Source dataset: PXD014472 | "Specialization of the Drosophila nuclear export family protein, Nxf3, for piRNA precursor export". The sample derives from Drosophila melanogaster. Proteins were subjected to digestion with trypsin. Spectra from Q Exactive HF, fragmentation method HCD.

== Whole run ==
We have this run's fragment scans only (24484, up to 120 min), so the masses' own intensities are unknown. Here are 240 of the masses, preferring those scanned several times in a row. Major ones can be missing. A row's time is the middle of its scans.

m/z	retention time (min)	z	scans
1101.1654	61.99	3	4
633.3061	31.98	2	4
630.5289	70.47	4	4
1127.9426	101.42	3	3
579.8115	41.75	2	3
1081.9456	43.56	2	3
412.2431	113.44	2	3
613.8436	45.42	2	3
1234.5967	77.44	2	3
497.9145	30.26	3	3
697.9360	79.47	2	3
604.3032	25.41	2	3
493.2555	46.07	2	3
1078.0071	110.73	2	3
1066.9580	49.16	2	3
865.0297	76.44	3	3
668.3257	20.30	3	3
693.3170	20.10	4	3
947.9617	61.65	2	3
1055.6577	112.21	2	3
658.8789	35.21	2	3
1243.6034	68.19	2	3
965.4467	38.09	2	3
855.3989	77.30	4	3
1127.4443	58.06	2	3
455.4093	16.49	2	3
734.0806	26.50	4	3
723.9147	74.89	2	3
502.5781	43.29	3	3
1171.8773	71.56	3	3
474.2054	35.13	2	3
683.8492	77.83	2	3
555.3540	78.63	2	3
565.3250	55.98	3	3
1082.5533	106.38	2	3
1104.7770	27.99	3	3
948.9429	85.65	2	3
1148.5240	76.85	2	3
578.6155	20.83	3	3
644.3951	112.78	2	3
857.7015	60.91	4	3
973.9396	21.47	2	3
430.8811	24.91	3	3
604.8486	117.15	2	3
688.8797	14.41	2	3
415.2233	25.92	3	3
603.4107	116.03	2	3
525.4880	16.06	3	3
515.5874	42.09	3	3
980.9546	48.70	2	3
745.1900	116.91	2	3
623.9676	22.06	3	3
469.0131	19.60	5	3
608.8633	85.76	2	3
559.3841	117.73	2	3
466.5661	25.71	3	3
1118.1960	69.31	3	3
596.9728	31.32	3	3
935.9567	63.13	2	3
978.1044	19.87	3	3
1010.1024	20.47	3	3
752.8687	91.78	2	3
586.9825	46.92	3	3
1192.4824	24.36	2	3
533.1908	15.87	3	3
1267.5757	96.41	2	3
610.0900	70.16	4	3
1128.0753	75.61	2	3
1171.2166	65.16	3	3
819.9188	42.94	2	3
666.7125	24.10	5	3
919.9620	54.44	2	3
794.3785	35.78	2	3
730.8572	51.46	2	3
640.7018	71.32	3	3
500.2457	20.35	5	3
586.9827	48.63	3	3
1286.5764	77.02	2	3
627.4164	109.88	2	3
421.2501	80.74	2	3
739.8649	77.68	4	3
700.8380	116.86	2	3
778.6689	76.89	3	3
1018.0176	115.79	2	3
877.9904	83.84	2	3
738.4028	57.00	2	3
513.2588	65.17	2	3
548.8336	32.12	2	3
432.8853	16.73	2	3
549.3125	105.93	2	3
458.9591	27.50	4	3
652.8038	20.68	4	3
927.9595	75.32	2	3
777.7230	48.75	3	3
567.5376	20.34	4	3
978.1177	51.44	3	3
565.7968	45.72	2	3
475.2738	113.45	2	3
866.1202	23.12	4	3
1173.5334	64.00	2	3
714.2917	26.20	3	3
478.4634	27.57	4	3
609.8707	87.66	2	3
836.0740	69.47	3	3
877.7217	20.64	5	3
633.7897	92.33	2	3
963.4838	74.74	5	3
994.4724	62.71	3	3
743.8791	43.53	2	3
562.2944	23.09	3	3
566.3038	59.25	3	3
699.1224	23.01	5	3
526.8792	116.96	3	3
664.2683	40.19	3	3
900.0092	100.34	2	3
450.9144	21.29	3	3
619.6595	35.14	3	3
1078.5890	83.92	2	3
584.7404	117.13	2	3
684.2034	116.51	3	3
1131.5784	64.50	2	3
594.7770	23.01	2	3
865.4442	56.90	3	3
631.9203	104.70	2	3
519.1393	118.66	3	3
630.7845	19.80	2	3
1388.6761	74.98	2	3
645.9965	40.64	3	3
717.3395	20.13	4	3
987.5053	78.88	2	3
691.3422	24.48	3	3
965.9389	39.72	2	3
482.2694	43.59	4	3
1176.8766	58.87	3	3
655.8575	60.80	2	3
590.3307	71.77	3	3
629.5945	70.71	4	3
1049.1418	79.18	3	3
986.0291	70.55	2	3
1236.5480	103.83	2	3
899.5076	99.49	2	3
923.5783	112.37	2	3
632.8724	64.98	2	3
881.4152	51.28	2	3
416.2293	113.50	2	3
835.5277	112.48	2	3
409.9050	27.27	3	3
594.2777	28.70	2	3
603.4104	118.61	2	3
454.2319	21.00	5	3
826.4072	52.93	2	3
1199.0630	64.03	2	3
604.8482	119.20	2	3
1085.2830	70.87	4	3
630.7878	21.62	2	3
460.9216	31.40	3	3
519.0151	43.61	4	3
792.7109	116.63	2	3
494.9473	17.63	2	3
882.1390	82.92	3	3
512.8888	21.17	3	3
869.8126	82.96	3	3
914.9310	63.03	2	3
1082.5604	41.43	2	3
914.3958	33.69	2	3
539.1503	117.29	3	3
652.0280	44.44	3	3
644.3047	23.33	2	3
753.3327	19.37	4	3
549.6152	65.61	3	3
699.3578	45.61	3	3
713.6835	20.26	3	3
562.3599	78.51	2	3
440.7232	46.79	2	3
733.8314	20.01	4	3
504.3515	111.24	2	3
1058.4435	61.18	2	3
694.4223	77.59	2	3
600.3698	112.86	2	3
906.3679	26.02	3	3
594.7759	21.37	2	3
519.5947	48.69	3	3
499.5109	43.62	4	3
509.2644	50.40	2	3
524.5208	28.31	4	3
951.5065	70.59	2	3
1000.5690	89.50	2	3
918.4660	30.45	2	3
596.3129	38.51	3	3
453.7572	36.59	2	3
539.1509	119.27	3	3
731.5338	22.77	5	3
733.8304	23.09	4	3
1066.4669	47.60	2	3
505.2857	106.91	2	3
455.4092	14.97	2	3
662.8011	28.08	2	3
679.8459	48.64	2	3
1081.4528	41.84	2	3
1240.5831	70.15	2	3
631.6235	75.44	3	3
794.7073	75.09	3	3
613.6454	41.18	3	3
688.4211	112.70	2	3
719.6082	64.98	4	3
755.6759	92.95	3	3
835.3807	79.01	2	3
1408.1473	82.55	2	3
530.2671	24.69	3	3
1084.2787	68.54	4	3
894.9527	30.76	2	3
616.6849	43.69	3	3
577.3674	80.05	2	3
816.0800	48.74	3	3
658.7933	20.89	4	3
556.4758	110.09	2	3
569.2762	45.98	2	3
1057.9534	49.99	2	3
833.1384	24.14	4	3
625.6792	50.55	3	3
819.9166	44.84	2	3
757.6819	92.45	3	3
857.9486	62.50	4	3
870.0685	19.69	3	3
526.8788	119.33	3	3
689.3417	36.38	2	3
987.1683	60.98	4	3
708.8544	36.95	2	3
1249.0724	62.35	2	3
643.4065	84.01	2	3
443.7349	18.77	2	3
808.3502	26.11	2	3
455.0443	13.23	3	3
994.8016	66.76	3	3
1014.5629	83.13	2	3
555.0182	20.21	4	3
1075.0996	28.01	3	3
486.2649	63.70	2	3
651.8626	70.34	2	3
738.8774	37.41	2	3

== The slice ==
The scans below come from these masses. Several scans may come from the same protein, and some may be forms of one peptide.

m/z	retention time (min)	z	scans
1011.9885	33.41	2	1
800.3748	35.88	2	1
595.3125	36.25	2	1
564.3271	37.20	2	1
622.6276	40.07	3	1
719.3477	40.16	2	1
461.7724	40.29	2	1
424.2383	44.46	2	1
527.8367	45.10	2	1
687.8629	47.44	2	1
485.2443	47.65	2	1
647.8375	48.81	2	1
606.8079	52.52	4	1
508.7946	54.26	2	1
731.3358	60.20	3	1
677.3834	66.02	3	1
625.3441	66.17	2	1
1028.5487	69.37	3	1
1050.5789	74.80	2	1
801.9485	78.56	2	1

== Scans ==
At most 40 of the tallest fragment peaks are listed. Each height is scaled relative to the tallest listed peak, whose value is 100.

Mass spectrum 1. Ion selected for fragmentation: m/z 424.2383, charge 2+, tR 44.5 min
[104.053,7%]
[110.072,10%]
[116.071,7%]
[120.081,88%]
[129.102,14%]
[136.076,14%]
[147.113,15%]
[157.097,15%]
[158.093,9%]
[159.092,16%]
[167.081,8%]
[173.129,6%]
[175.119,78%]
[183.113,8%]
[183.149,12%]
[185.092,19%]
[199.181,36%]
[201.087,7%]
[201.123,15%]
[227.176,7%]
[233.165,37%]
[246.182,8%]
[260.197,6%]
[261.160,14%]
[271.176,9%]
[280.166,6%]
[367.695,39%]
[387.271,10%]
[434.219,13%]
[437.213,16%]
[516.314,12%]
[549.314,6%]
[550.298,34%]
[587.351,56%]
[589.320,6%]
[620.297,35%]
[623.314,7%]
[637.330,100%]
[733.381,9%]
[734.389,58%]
Marked peaks: 175.119: y1, 437.213: y3, 550.298: y4, 637.330: y5, 734.389: y6, 367.695: y6++, 158.093: y1-NH3, 280.166: b3-H2O, 183.149: a2, 157.097: internal PS-CO, 167.081: internal PS-H2O, 173.129: internal SL-CO, 183.113: internal SL-H2O, 185.092: internal PS, 201.123: internal SL, 233.165: internal LF-CO, 261.160: internal LF, 120.081: immonium F
Peptide candidates:
* IPSLFDR	99%

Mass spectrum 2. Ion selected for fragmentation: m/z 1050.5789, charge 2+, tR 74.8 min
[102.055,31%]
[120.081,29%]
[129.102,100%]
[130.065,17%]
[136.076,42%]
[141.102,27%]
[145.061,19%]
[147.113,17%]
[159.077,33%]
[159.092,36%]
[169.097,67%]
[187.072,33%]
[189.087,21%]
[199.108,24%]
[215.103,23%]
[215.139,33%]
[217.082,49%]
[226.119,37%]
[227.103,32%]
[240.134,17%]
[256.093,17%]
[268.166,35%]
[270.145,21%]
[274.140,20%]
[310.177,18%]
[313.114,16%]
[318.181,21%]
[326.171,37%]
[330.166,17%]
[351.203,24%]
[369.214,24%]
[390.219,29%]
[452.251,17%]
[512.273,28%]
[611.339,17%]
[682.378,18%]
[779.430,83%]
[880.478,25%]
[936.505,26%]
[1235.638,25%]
Marked peaks: 147.113: y1, 936.505: y8, 1235.638: y11, 226.119: b3, 129.102: y1-H2O, 102.055: immonium E, 136.076: immonium Y
Peptide candidates:
* AGPTLLVVNPMAPLSLYSEK	60%

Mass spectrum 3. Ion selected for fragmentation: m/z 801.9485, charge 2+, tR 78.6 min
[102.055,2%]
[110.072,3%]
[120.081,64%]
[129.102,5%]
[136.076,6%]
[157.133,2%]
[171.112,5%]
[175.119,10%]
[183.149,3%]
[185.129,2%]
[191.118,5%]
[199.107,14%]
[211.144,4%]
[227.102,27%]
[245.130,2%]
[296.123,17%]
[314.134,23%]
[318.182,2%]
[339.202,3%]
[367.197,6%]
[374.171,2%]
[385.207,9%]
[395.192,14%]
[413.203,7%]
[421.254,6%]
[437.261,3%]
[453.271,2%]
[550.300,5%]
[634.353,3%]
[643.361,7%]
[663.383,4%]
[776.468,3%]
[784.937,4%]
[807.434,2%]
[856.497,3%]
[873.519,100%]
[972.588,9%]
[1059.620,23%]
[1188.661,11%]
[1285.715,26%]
Marked peaks: 175.119: y1, 421.254: y3, 550.300: y4, 663.383: y5, 776.468: y6, 873.519: y7, 437.261: y7++, 972.588: y8, 1059.620: y9, 1188.661: y10, 1285.715: y11, 643.361: y11++, 171.112: b2, 318.182: b3, 856.497: y7-NH3, 634.353: y11-H2O++, 183.149: internal PL-CO, 199.107: internal PE-CO, 211.144: internal PL, 227.102: internal PE, 245.130: internal FP, 296.123: internal PES-H2O, 314.134: internal PES, 374.171: internal FPE, 413.203: internal PESV, 453.271: internal PLLE, 102.055: immonium E, 120.081: immonium F
Peptide candidates:
* LGFPESVPLLEFVR	99%

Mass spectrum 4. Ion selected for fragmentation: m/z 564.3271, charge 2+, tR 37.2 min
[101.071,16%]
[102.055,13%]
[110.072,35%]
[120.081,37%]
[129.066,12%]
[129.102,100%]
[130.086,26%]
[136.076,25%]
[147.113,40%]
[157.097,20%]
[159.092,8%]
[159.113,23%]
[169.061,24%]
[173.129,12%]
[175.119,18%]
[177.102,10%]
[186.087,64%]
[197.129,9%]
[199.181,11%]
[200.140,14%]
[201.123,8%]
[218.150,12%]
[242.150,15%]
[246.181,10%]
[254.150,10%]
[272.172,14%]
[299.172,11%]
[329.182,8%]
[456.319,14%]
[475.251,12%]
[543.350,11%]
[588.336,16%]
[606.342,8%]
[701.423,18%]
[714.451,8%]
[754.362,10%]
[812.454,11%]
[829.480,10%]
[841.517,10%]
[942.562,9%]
Marked peaks: 147.113: y1, 218.150: y2, 475.251: y4, 588.336: y5, 701.423: y6, 829.480: y7, 942.562: y8, 186.087: b2, 299.172: b3, 129.102: y1-H2O, 130.086: y1-NH3, 200.140: y2-H2O, 201.123: y2-NH3, 329.182: y3-NH3, 812.454: y7-NH3, 169.061: b2-NH3, 101.071: immonium Q, 102.055: immonium E
Peptide candidates:
* GQIQLLEQAK	99%

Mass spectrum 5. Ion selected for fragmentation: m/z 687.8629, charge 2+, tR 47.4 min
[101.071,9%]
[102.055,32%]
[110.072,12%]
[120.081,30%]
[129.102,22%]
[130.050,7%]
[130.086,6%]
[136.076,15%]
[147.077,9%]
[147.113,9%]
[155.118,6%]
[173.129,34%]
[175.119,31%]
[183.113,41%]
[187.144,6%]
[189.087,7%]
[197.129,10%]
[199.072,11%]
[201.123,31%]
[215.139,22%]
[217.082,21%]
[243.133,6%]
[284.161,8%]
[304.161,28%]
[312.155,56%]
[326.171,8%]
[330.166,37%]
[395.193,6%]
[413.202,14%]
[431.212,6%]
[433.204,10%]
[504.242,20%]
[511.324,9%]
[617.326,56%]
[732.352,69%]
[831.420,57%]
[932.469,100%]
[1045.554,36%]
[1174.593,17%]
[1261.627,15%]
Marked peaks: 175.119: y1, 304.161: y2, 433.204: y3, 504.242: y4, 617.326: y5, 732.352: y6, 831.420: y7, 932.469: y8, 1045.554: y9, 1174.593: y10, 1261.627: y11, 201.123: b2, 330.166: b3, 183.113: b2-H2O, 312.155: b3-H2O, 173.129: a2, 187.144: internal LT-CO, 189.087: internal SE-CO, 197.129: internal LT-H2O, 199.072: internal SE-H2O, 215.139: internal LT, 217.082: internal SE, 243.133: internal EL, 431.212: internal SELT, 102.055: immonium E
Peptide candidates:
* LSELTVDLAEER	99%

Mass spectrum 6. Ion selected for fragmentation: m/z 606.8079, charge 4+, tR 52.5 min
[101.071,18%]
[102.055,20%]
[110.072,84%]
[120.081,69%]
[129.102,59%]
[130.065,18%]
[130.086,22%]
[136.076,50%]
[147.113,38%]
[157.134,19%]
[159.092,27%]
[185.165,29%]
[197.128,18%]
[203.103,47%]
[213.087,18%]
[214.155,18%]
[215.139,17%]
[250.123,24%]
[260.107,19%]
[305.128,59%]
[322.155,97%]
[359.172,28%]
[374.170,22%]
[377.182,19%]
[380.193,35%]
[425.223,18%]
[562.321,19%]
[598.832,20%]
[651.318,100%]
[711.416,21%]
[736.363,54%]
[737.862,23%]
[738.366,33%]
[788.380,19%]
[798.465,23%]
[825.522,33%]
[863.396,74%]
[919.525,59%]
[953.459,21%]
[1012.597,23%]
Marked peaks: 147.113: y1, 562.321: y5, 919.525: y8, 737.862: y13++, 788.380: y14++, 380.193: b3, 736.363: b6, 425.223: b7++, 129.102: y1-H2O, 130.086: y1-NH3, 102.055: a1, 215.139: a2, 101.071: immonium Q, 110.072: immonium H, 120.081: immonium F, 738.366: y13++ isotope
Peptide candidates:
* ELHLENITSEDSHPFISLSQK	90%

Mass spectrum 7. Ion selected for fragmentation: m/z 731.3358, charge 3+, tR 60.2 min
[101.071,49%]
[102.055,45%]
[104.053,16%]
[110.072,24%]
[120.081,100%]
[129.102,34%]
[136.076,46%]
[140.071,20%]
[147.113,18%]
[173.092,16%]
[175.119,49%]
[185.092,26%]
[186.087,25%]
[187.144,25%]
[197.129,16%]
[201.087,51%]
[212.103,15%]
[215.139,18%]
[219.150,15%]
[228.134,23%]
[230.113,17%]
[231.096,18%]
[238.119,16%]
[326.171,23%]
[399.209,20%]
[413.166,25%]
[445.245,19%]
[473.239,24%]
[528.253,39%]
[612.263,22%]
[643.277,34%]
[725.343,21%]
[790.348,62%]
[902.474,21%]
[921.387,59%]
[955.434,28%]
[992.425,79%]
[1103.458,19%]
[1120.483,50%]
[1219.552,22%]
Marked peaks: 175.119: y1, 399.209: y3, 528.253: y4, 643.277: y5, 790.348: y6, 921.387: y7, 992.425: y8, 1120.483: y9, 1219.552: y10, 230.113: b2, 1103.458: y9-NH3, 212.103: b2-H2O, 413.166: b4-NH3, 612.263: b6-H2O, 955.434: b9-H2O, 101.071: a1, 173.092: internal TA, 187.144: internal LT-CO, 197.129: internal LT-H2O, 201.087: internal AE, 215.139: internal LT, 228.134: internal VQ, 231.096: internal TE, 102.055: immonium E, 104.053: immonium M, 110.072: immonium H, 120.081: immonium F
Peptide candidates:
* QTAEAELTEVQAMFDESHR	99%

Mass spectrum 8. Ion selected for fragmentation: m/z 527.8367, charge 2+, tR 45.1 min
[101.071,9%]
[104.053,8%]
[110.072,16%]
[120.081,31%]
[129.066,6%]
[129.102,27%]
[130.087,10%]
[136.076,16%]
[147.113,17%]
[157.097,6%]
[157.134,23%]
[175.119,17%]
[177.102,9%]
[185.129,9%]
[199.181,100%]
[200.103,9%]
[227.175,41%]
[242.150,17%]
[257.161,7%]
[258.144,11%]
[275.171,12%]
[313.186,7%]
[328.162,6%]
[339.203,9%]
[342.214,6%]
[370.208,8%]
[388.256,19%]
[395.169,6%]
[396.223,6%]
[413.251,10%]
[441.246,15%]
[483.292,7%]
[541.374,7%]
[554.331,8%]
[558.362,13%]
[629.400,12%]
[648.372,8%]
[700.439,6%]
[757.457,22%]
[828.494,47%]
Marked peaks: 147.113: y1, 275.171: y2, 388.256: y3, 558.362: y5, 629.400: y6, 700.439: y7, 757.457: y8, 828.494: y9, 227.175: b2, 554.331: b7, 129.102: y1-H2O, 130.087: y1-NH3, 257.161: y2-H2O, 258.144: y2-NH3, 199.181: a2, 129.066: internal AG, 157.134: internal LA-CO, 185.129: internal LA, 200.103: internal AGA, 242.150: internal LQ, 313.186: internal LAGA, 101.071: immonium Q
Peptide candidates:
* LLAGAAGLLQK	99%

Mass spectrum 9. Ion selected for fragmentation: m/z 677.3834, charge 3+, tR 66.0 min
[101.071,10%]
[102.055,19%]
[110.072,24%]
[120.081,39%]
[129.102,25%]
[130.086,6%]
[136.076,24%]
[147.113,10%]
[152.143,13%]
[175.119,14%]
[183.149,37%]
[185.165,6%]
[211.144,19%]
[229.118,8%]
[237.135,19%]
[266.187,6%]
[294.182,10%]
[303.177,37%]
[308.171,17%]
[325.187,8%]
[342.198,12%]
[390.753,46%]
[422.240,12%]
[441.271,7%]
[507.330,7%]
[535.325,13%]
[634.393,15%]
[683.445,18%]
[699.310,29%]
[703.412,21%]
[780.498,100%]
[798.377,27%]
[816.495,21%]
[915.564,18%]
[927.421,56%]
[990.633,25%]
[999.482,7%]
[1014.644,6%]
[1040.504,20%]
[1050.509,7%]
Marked peaks: 147.113: y1, 683.445: y6, 780.498: y7, 390.753: y7++, 990.633: y9, 237.135: b2, 308.171: b3, 699.310: b6, 798.377: b7, 927.421: b8, 1040.504: b9, 129.102: y1-H2O, 130.086: y1-NH3, 183.149: internal LP-CO, 211.144: internal LP, 229.118: internal VE, 294.182: internal PPV, 325.187: internal PVQ, 422.240: internal PPVQ, 535.325: internal PPVQL, 634.393: internal PPVQLV, 101.071: immonium Q, 102.055: immonium E, 110.072: immonium H, 120.081: immonium F
Peptide candidates:
* VHAFEDVELPLPPVQLVK	99%

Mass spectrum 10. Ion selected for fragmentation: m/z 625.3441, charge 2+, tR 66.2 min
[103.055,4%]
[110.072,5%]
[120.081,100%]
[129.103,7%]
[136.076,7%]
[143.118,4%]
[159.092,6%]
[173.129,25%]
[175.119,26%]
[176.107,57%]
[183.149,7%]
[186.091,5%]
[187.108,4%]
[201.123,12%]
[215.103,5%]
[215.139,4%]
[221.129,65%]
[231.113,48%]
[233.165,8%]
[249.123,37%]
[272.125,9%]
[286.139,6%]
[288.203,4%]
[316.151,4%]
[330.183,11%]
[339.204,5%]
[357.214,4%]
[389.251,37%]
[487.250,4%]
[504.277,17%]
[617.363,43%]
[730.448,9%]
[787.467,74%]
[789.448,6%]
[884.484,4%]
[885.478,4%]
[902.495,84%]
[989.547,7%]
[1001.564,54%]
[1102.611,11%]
Marked peaks: 175.119: y1, 288.203: y2, 389.251: y3, 504.277: y4, 617.363: y5, 730.448: y6, 787.467: y7, 902.495: y8, 1001.564: y9, 1102.611: y10, 249.123: b2, 487.250: y4-NH3, 357.214: y6-NH3++, 884.484: y8-H2O, 231.113: b2-H2O, 330.183: b3-H2O, 221.129: a2, 173.129: internal TV-CO, 187.108: internal VD-CO, 201.123: internal TV, 215.103: internal VD, 215.139: internal TL, 272.125: internal VDG, 286.139: internal DGI, 316.151: internal TVD, 120.081: immonium F
Peptide candidates:
* FTVDGIIDTLR	99%

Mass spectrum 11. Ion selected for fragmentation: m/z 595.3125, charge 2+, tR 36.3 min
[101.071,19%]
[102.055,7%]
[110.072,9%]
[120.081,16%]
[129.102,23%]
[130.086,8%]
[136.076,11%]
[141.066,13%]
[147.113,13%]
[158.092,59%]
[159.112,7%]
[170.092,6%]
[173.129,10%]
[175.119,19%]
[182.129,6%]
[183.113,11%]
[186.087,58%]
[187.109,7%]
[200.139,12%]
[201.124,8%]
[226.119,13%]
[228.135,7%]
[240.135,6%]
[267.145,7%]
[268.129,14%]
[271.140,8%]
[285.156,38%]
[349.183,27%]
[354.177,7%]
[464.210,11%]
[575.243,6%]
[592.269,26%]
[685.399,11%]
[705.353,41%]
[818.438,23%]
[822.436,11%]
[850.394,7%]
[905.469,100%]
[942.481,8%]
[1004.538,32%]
Marked peaks: 175.119: y1, 349.183: y3, 464.210: y4, 592.269: y5, 705.353: y6, 818.438: y7, 905.469: y8, 1004.538: y9, 186.087: b2, 285.156: b3, 575.243: y5-NH3, 267.145: b3-H2O, 268.129: b3-NH3, 354.177: b4-H2O, 158.092: a2, 159.112: internal VS-CO, 173.129: internal SL-CO, 183.113: internal SL-H2O, 187.109: internal VS, 201.124: internal SL, 101.071: immonium Q
Peptide candidates:
* NAVSLLQDSSR	99%

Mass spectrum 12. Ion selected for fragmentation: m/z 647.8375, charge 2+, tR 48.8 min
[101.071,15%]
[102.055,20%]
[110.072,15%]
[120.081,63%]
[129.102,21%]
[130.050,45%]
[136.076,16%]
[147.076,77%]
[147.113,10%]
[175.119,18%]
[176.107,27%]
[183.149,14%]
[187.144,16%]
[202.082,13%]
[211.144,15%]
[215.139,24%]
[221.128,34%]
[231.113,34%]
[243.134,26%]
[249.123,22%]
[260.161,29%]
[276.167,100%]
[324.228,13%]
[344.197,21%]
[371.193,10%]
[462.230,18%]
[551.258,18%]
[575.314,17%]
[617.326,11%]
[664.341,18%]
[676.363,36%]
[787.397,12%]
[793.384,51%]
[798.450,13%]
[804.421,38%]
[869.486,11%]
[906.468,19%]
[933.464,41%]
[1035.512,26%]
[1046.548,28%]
Marked peaks: 175.119: y1, 276.167: y2, 462.230: y4, 575.314: y5, 676.363: y6, 804.421: y7, 933.464: y8, 1046.548: y9, 249.123: b2, 787.397: y7-NH3, 231.113: b2-H2O, 344.197: b3-H2O, 221.128: a2, 187.144: internal TL-CO, 215.139: internal TL, 243.134: internal LE, 371.193: internal LEQ, 101.071: immonium Q, 102.055: immonium E, 120.081: immonium F
Peptide candidates:
* FTLEQTLADTR	99%

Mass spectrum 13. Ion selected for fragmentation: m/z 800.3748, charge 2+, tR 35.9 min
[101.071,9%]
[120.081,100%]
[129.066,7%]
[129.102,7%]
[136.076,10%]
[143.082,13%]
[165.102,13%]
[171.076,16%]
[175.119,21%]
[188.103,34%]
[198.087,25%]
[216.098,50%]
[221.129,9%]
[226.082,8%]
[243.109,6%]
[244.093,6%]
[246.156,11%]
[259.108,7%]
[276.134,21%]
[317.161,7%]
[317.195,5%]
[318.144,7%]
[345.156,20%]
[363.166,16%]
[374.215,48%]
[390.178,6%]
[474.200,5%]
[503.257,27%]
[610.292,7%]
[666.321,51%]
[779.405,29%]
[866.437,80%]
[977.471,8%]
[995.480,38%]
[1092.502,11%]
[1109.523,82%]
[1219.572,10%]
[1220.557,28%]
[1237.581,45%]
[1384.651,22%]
Marked peaks: 175.119: y1, 246.156: y2, 317.195: y3, 374.215: y4, 503.257: y5, 666.321: y6, 779.405: y7, 866.437: y8, 995.480: y9, 1109.523: y10, 1237.581: y11, 1384.651: y12, 216.098: b2, 363.166: b3, 977.471: y9-H2O, 1092.502: y10-NH3, 1219.572: y11-H2O, 1220.557: y11-NH3, 610.292: y11-H2O++, 198.087: b2-H2O, 345.156: b3-H2O, 474.200: b4-NH3, 188.103: a2, 129.066: internal GA, 143.082: internal AA, 226.082: internal NE-H2O, 243.109: internal QN, 244.093: internal NE, 276.134: internal FQ, 390.178: internal FQN, 101.071: immonium Q, 120.081: immonium F, 136.076: immonium Y
Peptide candidates:
* NTFQNESLYEGAAR	99%

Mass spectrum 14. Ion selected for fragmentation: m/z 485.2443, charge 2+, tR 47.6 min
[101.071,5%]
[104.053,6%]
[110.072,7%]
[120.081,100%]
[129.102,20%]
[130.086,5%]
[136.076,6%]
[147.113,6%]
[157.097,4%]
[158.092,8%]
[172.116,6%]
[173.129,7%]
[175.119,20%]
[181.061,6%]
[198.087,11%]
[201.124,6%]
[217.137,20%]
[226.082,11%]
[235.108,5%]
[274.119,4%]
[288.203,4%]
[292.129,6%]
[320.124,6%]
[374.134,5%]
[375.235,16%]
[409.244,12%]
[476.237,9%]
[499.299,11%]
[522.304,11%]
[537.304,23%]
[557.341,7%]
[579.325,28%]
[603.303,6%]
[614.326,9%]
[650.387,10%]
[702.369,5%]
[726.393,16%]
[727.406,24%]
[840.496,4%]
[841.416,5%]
Marked peaks: 175.119: y1, 288.203: y2, 375.235: y3, 522.304: y4, 579.325: y5, 726.393: y6, 841.416: y7, 158.092: y1-NH3, 226.082: b2-H2O, 374.134: b3-NH3, 101.071: a1, 476.237: precursor-H2O++, 173.129: internal SL-CO, 201.124: internal SL, 235.108: internal FS, 274.119: internal GFS-H2O, 292.129: internal GFS, 320.124: internal DFG, 120.081: immonium F
Peptide candidates:
* QDFGFSLR	99%

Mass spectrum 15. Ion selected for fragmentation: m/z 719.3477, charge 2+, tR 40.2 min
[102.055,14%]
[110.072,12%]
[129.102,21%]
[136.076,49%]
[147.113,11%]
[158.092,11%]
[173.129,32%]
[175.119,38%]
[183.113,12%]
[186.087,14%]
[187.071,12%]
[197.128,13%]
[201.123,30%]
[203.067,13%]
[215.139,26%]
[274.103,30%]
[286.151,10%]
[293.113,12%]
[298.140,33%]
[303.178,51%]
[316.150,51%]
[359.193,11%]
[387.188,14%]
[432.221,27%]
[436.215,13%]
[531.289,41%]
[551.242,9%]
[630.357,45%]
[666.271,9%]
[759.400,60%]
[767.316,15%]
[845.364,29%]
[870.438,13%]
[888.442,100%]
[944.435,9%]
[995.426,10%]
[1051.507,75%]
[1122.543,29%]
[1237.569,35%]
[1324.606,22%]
Marked peaks: 175.119: y1, 303.178: y2, 432.221: y3, 531.289: y4, 630.357: y5, 759.400: y6, 888.442: y7, 1051.507: y8, 1122.543: y9, 1237.569: y10, 1324.606: y11, 201.123: b2, 316.150: b3, 387.188: b4, 158.092: y1-NH3, 286.151: y2-NH3, 870.438: y7-H2O, 436.215: y7-NH3++, 183.113: b2-H2O, 298.140: b3-H2O, 173.129: a2, 359.193: a4, 187.071: internal DA, 203.067: internal SD, 274.103: internal SDA, 293.113: internal YE, 102.055: immonium E, 136.076: immonium Y
Peptide candidates:
* LSDAYEEVVEQR	99%

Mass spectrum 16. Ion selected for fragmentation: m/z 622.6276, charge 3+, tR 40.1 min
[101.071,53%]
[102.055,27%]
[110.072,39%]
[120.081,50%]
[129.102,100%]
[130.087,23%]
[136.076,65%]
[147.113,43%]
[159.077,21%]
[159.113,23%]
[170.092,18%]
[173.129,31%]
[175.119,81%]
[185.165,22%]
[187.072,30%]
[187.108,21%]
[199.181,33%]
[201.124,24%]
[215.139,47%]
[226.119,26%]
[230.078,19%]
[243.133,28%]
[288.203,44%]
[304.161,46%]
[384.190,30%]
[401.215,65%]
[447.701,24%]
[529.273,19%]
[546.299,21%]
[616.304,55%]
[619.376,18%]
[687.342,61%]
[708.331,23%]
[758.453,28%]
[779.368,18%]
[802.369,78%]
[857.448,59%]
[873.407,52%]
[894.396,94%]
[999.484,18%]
Marked peaks: 175.119: y1, 304.161: y2, 401.215: y3, 529.273: y4, 616.304: y5, 687.342: y6, 802.369: y7, 873.407: y8, 708.331: b7, 779.368: b8, 894.396: b9, 447.701: b9++, 384.190: y3-NH3, 129.102: a2, 159.077: internal AS, 187.072: internal AD, 215.139: internal LE-CO, 226.119: internal QP, 243.133: internal LE, 101.071: immonium Q, 102.055: immonium E, 110.072: immonium H
Peptide candidates:
* GVGHDLEADVADASQPER	99%

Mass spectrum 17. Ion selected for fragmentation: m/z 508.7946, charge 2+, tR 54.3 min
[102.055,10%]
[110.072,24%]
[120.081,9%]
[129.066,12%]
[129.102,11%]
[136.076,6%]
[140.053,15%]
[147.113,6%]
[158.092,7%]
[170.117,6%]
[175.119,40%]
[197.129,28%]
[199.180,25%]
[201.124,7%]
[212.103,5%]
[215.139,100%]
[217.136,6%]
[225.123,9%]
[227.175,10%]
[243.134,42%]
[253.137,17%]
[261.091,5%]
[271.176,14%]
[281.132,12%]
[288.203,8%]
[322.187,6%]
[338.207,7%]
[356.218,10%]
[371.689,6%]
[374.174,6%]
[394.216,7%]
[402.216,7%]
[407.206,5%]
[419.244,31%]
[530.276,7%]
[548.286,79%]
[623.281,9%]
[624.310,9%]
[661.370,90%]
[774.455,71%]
Marked peaks: 175.119: y1, 288.203: y2, 419.244: y3, 548.286: y4, 661.370: y5, 774.455: y6, 243.134: b2, 356.218: b3, 158.092: y1-NH3, 271.176: y2-NH3, 402.216: y3-NH3, 530.276: y4-H2O, 322.187: y5-H2O++, 225.123: b2-H2O, 338.207: b3-H2O, 102.055: a1, 215.139: a2, 199.180: internal II-CO, 227.175: internal II, 261.091: internal EM, 374.174: internal IEM
Peptide candidates:
* EIIIEMIR	99%

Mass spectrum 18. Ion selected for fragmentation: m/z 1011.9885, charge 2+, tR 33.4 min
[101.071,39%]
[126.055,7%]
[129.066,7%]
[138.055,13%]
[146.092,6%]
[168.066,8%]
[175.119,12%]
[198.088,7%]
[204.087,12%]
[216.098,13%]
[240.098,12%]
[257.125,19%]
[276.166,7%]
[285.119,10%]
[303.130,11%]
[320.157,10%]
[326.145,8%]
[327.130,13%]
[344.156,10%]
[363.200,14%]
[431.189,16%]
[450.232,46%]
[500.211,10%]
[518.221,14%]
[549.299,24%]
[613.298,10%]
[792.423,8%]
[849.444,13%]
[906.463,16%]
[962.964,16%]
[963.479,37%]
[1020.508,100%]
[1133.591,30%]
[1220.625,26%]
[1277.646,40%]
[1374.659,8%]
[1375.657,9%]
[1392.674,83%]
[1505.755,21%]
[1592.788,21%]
Marked peaks: 175.119: y1, 276.166: y2, 363.200: y3, 450.232: y4, 549.299: y5, 792.423: y8, 849.444: y9, 906.463: y10, 963.479: y11, 1020.508: y12, 1133.591: y13, 1220.625: y14, 1277.646: y15, 1392.674: y16, 1505.755: y17, 1592.788: y18, 303.130: b3, 431.189: b4, 518.221: b5, 1374.659: y16-H2O, 1375.657: y16-NH3, 285.119: b3-H2O, 500.211: b5-H2O, 613.298: b6-H2O, 198.088: internal SQ-H2O, 216.098: internal SQ, 257.125: internal QQ, 326.145: internal SQQ-H2O, 344.156: internal SQQ, 101.071: immonium Q
Peptide candidates:
* SSQQSLN(deam)GSIGGGGGSVVSSTR	98%

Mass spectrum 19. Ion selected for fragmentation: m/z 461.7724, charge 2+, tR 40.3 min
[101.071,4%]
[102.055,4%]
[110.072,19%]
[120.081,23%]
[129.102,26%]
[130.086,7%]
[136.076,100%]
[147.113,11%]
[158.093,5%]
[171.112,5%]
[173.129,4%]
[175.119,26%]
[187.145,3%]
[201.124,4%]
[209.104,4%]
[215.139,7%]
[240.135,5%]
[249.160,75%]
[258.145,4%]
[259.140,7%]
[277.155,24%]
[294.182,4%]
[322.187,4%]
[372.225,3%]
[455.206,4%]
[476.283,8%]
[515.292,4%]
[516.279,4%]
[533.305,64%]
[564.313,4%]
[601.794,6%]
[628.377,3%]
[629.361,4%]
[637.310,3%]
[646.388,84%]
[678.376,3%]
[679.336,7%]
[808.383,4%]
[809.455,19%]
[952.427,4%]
Marked peaks: 175.119: y1, 476.283: y4, 533.305: y5, 646.388: y6, 809.455: y7, 277.155: b2, 158.093: y1-NH3, 515.292: y5-H2O, 628.377: y6-H2O, 372.225: b3-H2O, 516.279: b5-H2O, 629.361: b6-H2O, 249.160: a2, 171.112: internal IG, 173.129: internal SL-CO, 187.145: internal LT-CO, 201.124: internal SL, 215.139: internal LT, 240.135: internal IGS-H2O, 258.145: internal IGS, 136.076: immonium Y
Peptide candidates:
* LYIGSLTR	99%

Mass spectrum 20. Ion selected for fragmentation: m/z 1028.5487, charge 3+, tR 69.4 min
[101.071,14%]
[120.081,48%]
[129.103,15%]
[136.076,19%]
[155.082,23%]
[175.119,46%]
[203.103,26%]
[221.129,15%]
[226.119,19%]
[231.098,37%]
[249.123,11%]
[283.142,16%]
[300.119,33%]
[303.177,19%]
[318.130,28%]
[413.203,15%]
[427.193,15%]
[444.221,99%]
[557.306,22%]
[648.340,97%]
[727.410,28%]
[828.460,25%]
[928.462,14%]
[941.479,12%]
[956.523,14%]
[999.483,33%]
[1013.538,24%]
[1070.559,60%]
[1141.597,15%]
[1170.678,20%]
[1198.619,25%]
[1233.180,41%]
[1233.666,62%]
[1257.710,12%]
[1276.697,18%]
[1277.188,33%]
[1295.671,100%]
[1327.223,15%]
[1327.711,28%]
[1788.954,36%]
Marked peaks: 175.119: y1, 444.221: y4, 557.306: y5, 727.410: y7, 828.460: y8, 956.523: y10, 1013.538: y11, 1070.559: y12, 1141.597: y13, 1198.619: y14, 1295.671: y15, 648.340: y15++, 1233.180: y25++, 1276.697: y26++, 231.098: b2, 318.130: b3, 1788.954: b16, 427.193: y4-NH3, 300.119: b3-H2O, 413.203: b4-H2O, 203.103: a2, 155.082: internal PG, 226.119: internal PGA, 283.142: internal PGAG, 120.081: immonium F, 1277.188: y26++ isotope
Peptide candidates:
* TESLTSPIFRPVIFAEPGAGGGATGLLPGDR	99%

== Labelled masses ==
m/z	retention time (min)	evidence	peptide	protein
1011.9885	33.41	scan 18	SSQQSLN(deam)GSIGGGGGSVVSSTR	Mhcl
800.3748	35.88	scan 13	NTFQNESLYEGAAR	Mhcl
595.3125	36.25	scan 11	NAVSLLQDSSR	Mhcl
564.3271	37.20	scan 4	GQIQLLEQAK	Mhcl
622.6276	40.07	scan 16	GVGHDLEADVADASQPER	Mhcl
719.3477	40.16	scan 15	LSDAYEEVVEQR	Mhcl
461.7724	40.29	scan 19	LYIGSLTR	Mhcl
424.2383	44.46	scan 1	IPSLFDR	SF1
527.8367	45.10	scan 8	LLAGAAGLLQK	Mhcl
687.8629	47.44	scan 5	LSELTVDLAEER	Mhcl
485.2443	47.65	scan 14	QDFGFSLR	Mhcl
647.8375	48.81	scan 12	FTLEQTLADTR	Mhcl
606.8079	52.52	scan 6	ELHLENITSEDSHPFISLSQK	Mhcl
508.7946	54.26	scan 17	EIIIEMIR	Mhcl
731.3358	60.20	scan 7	QTAEAELTEVQAMFDESHR	Mhcl
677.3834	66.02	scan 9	VHAFEDVELPLPPVQLVK	Mhcl
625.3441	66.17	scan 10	FTVDGIIDTLR	Mhcl
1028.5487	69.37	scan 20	TESLTSPIFRPVIFAEPGAGGGATGLLPGDR	Mhcl
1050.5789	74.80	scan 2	AGPTLLVVNPMAPLSLYSEK (uncertain)	Mhcl, if the peptide is right
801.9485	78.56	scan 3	LGFPESVPLLEFVR	Mhcl

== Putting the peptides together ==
- Scans 3, 4, 5, 6, 7, 8, 9, 10, 11, 12, 13, 14, 15, 16, 17, 18, 19 and 20: 18 peptides of Myosin heavy chain-like, isoform B (Mhcl, Q8INC3). These scans cover residues 201-214, 314-331, 348-355, 363-393, 408-415, 489-506, 756-787, 1107-1117, 1123-1130, 1176-1186, 1251-1264, 1423-1434, 1546-1557, 1631-1641, 1697-1706, 1844-1862 and 2111-2132 of its 2194 residues. Scan 2 may belong here too.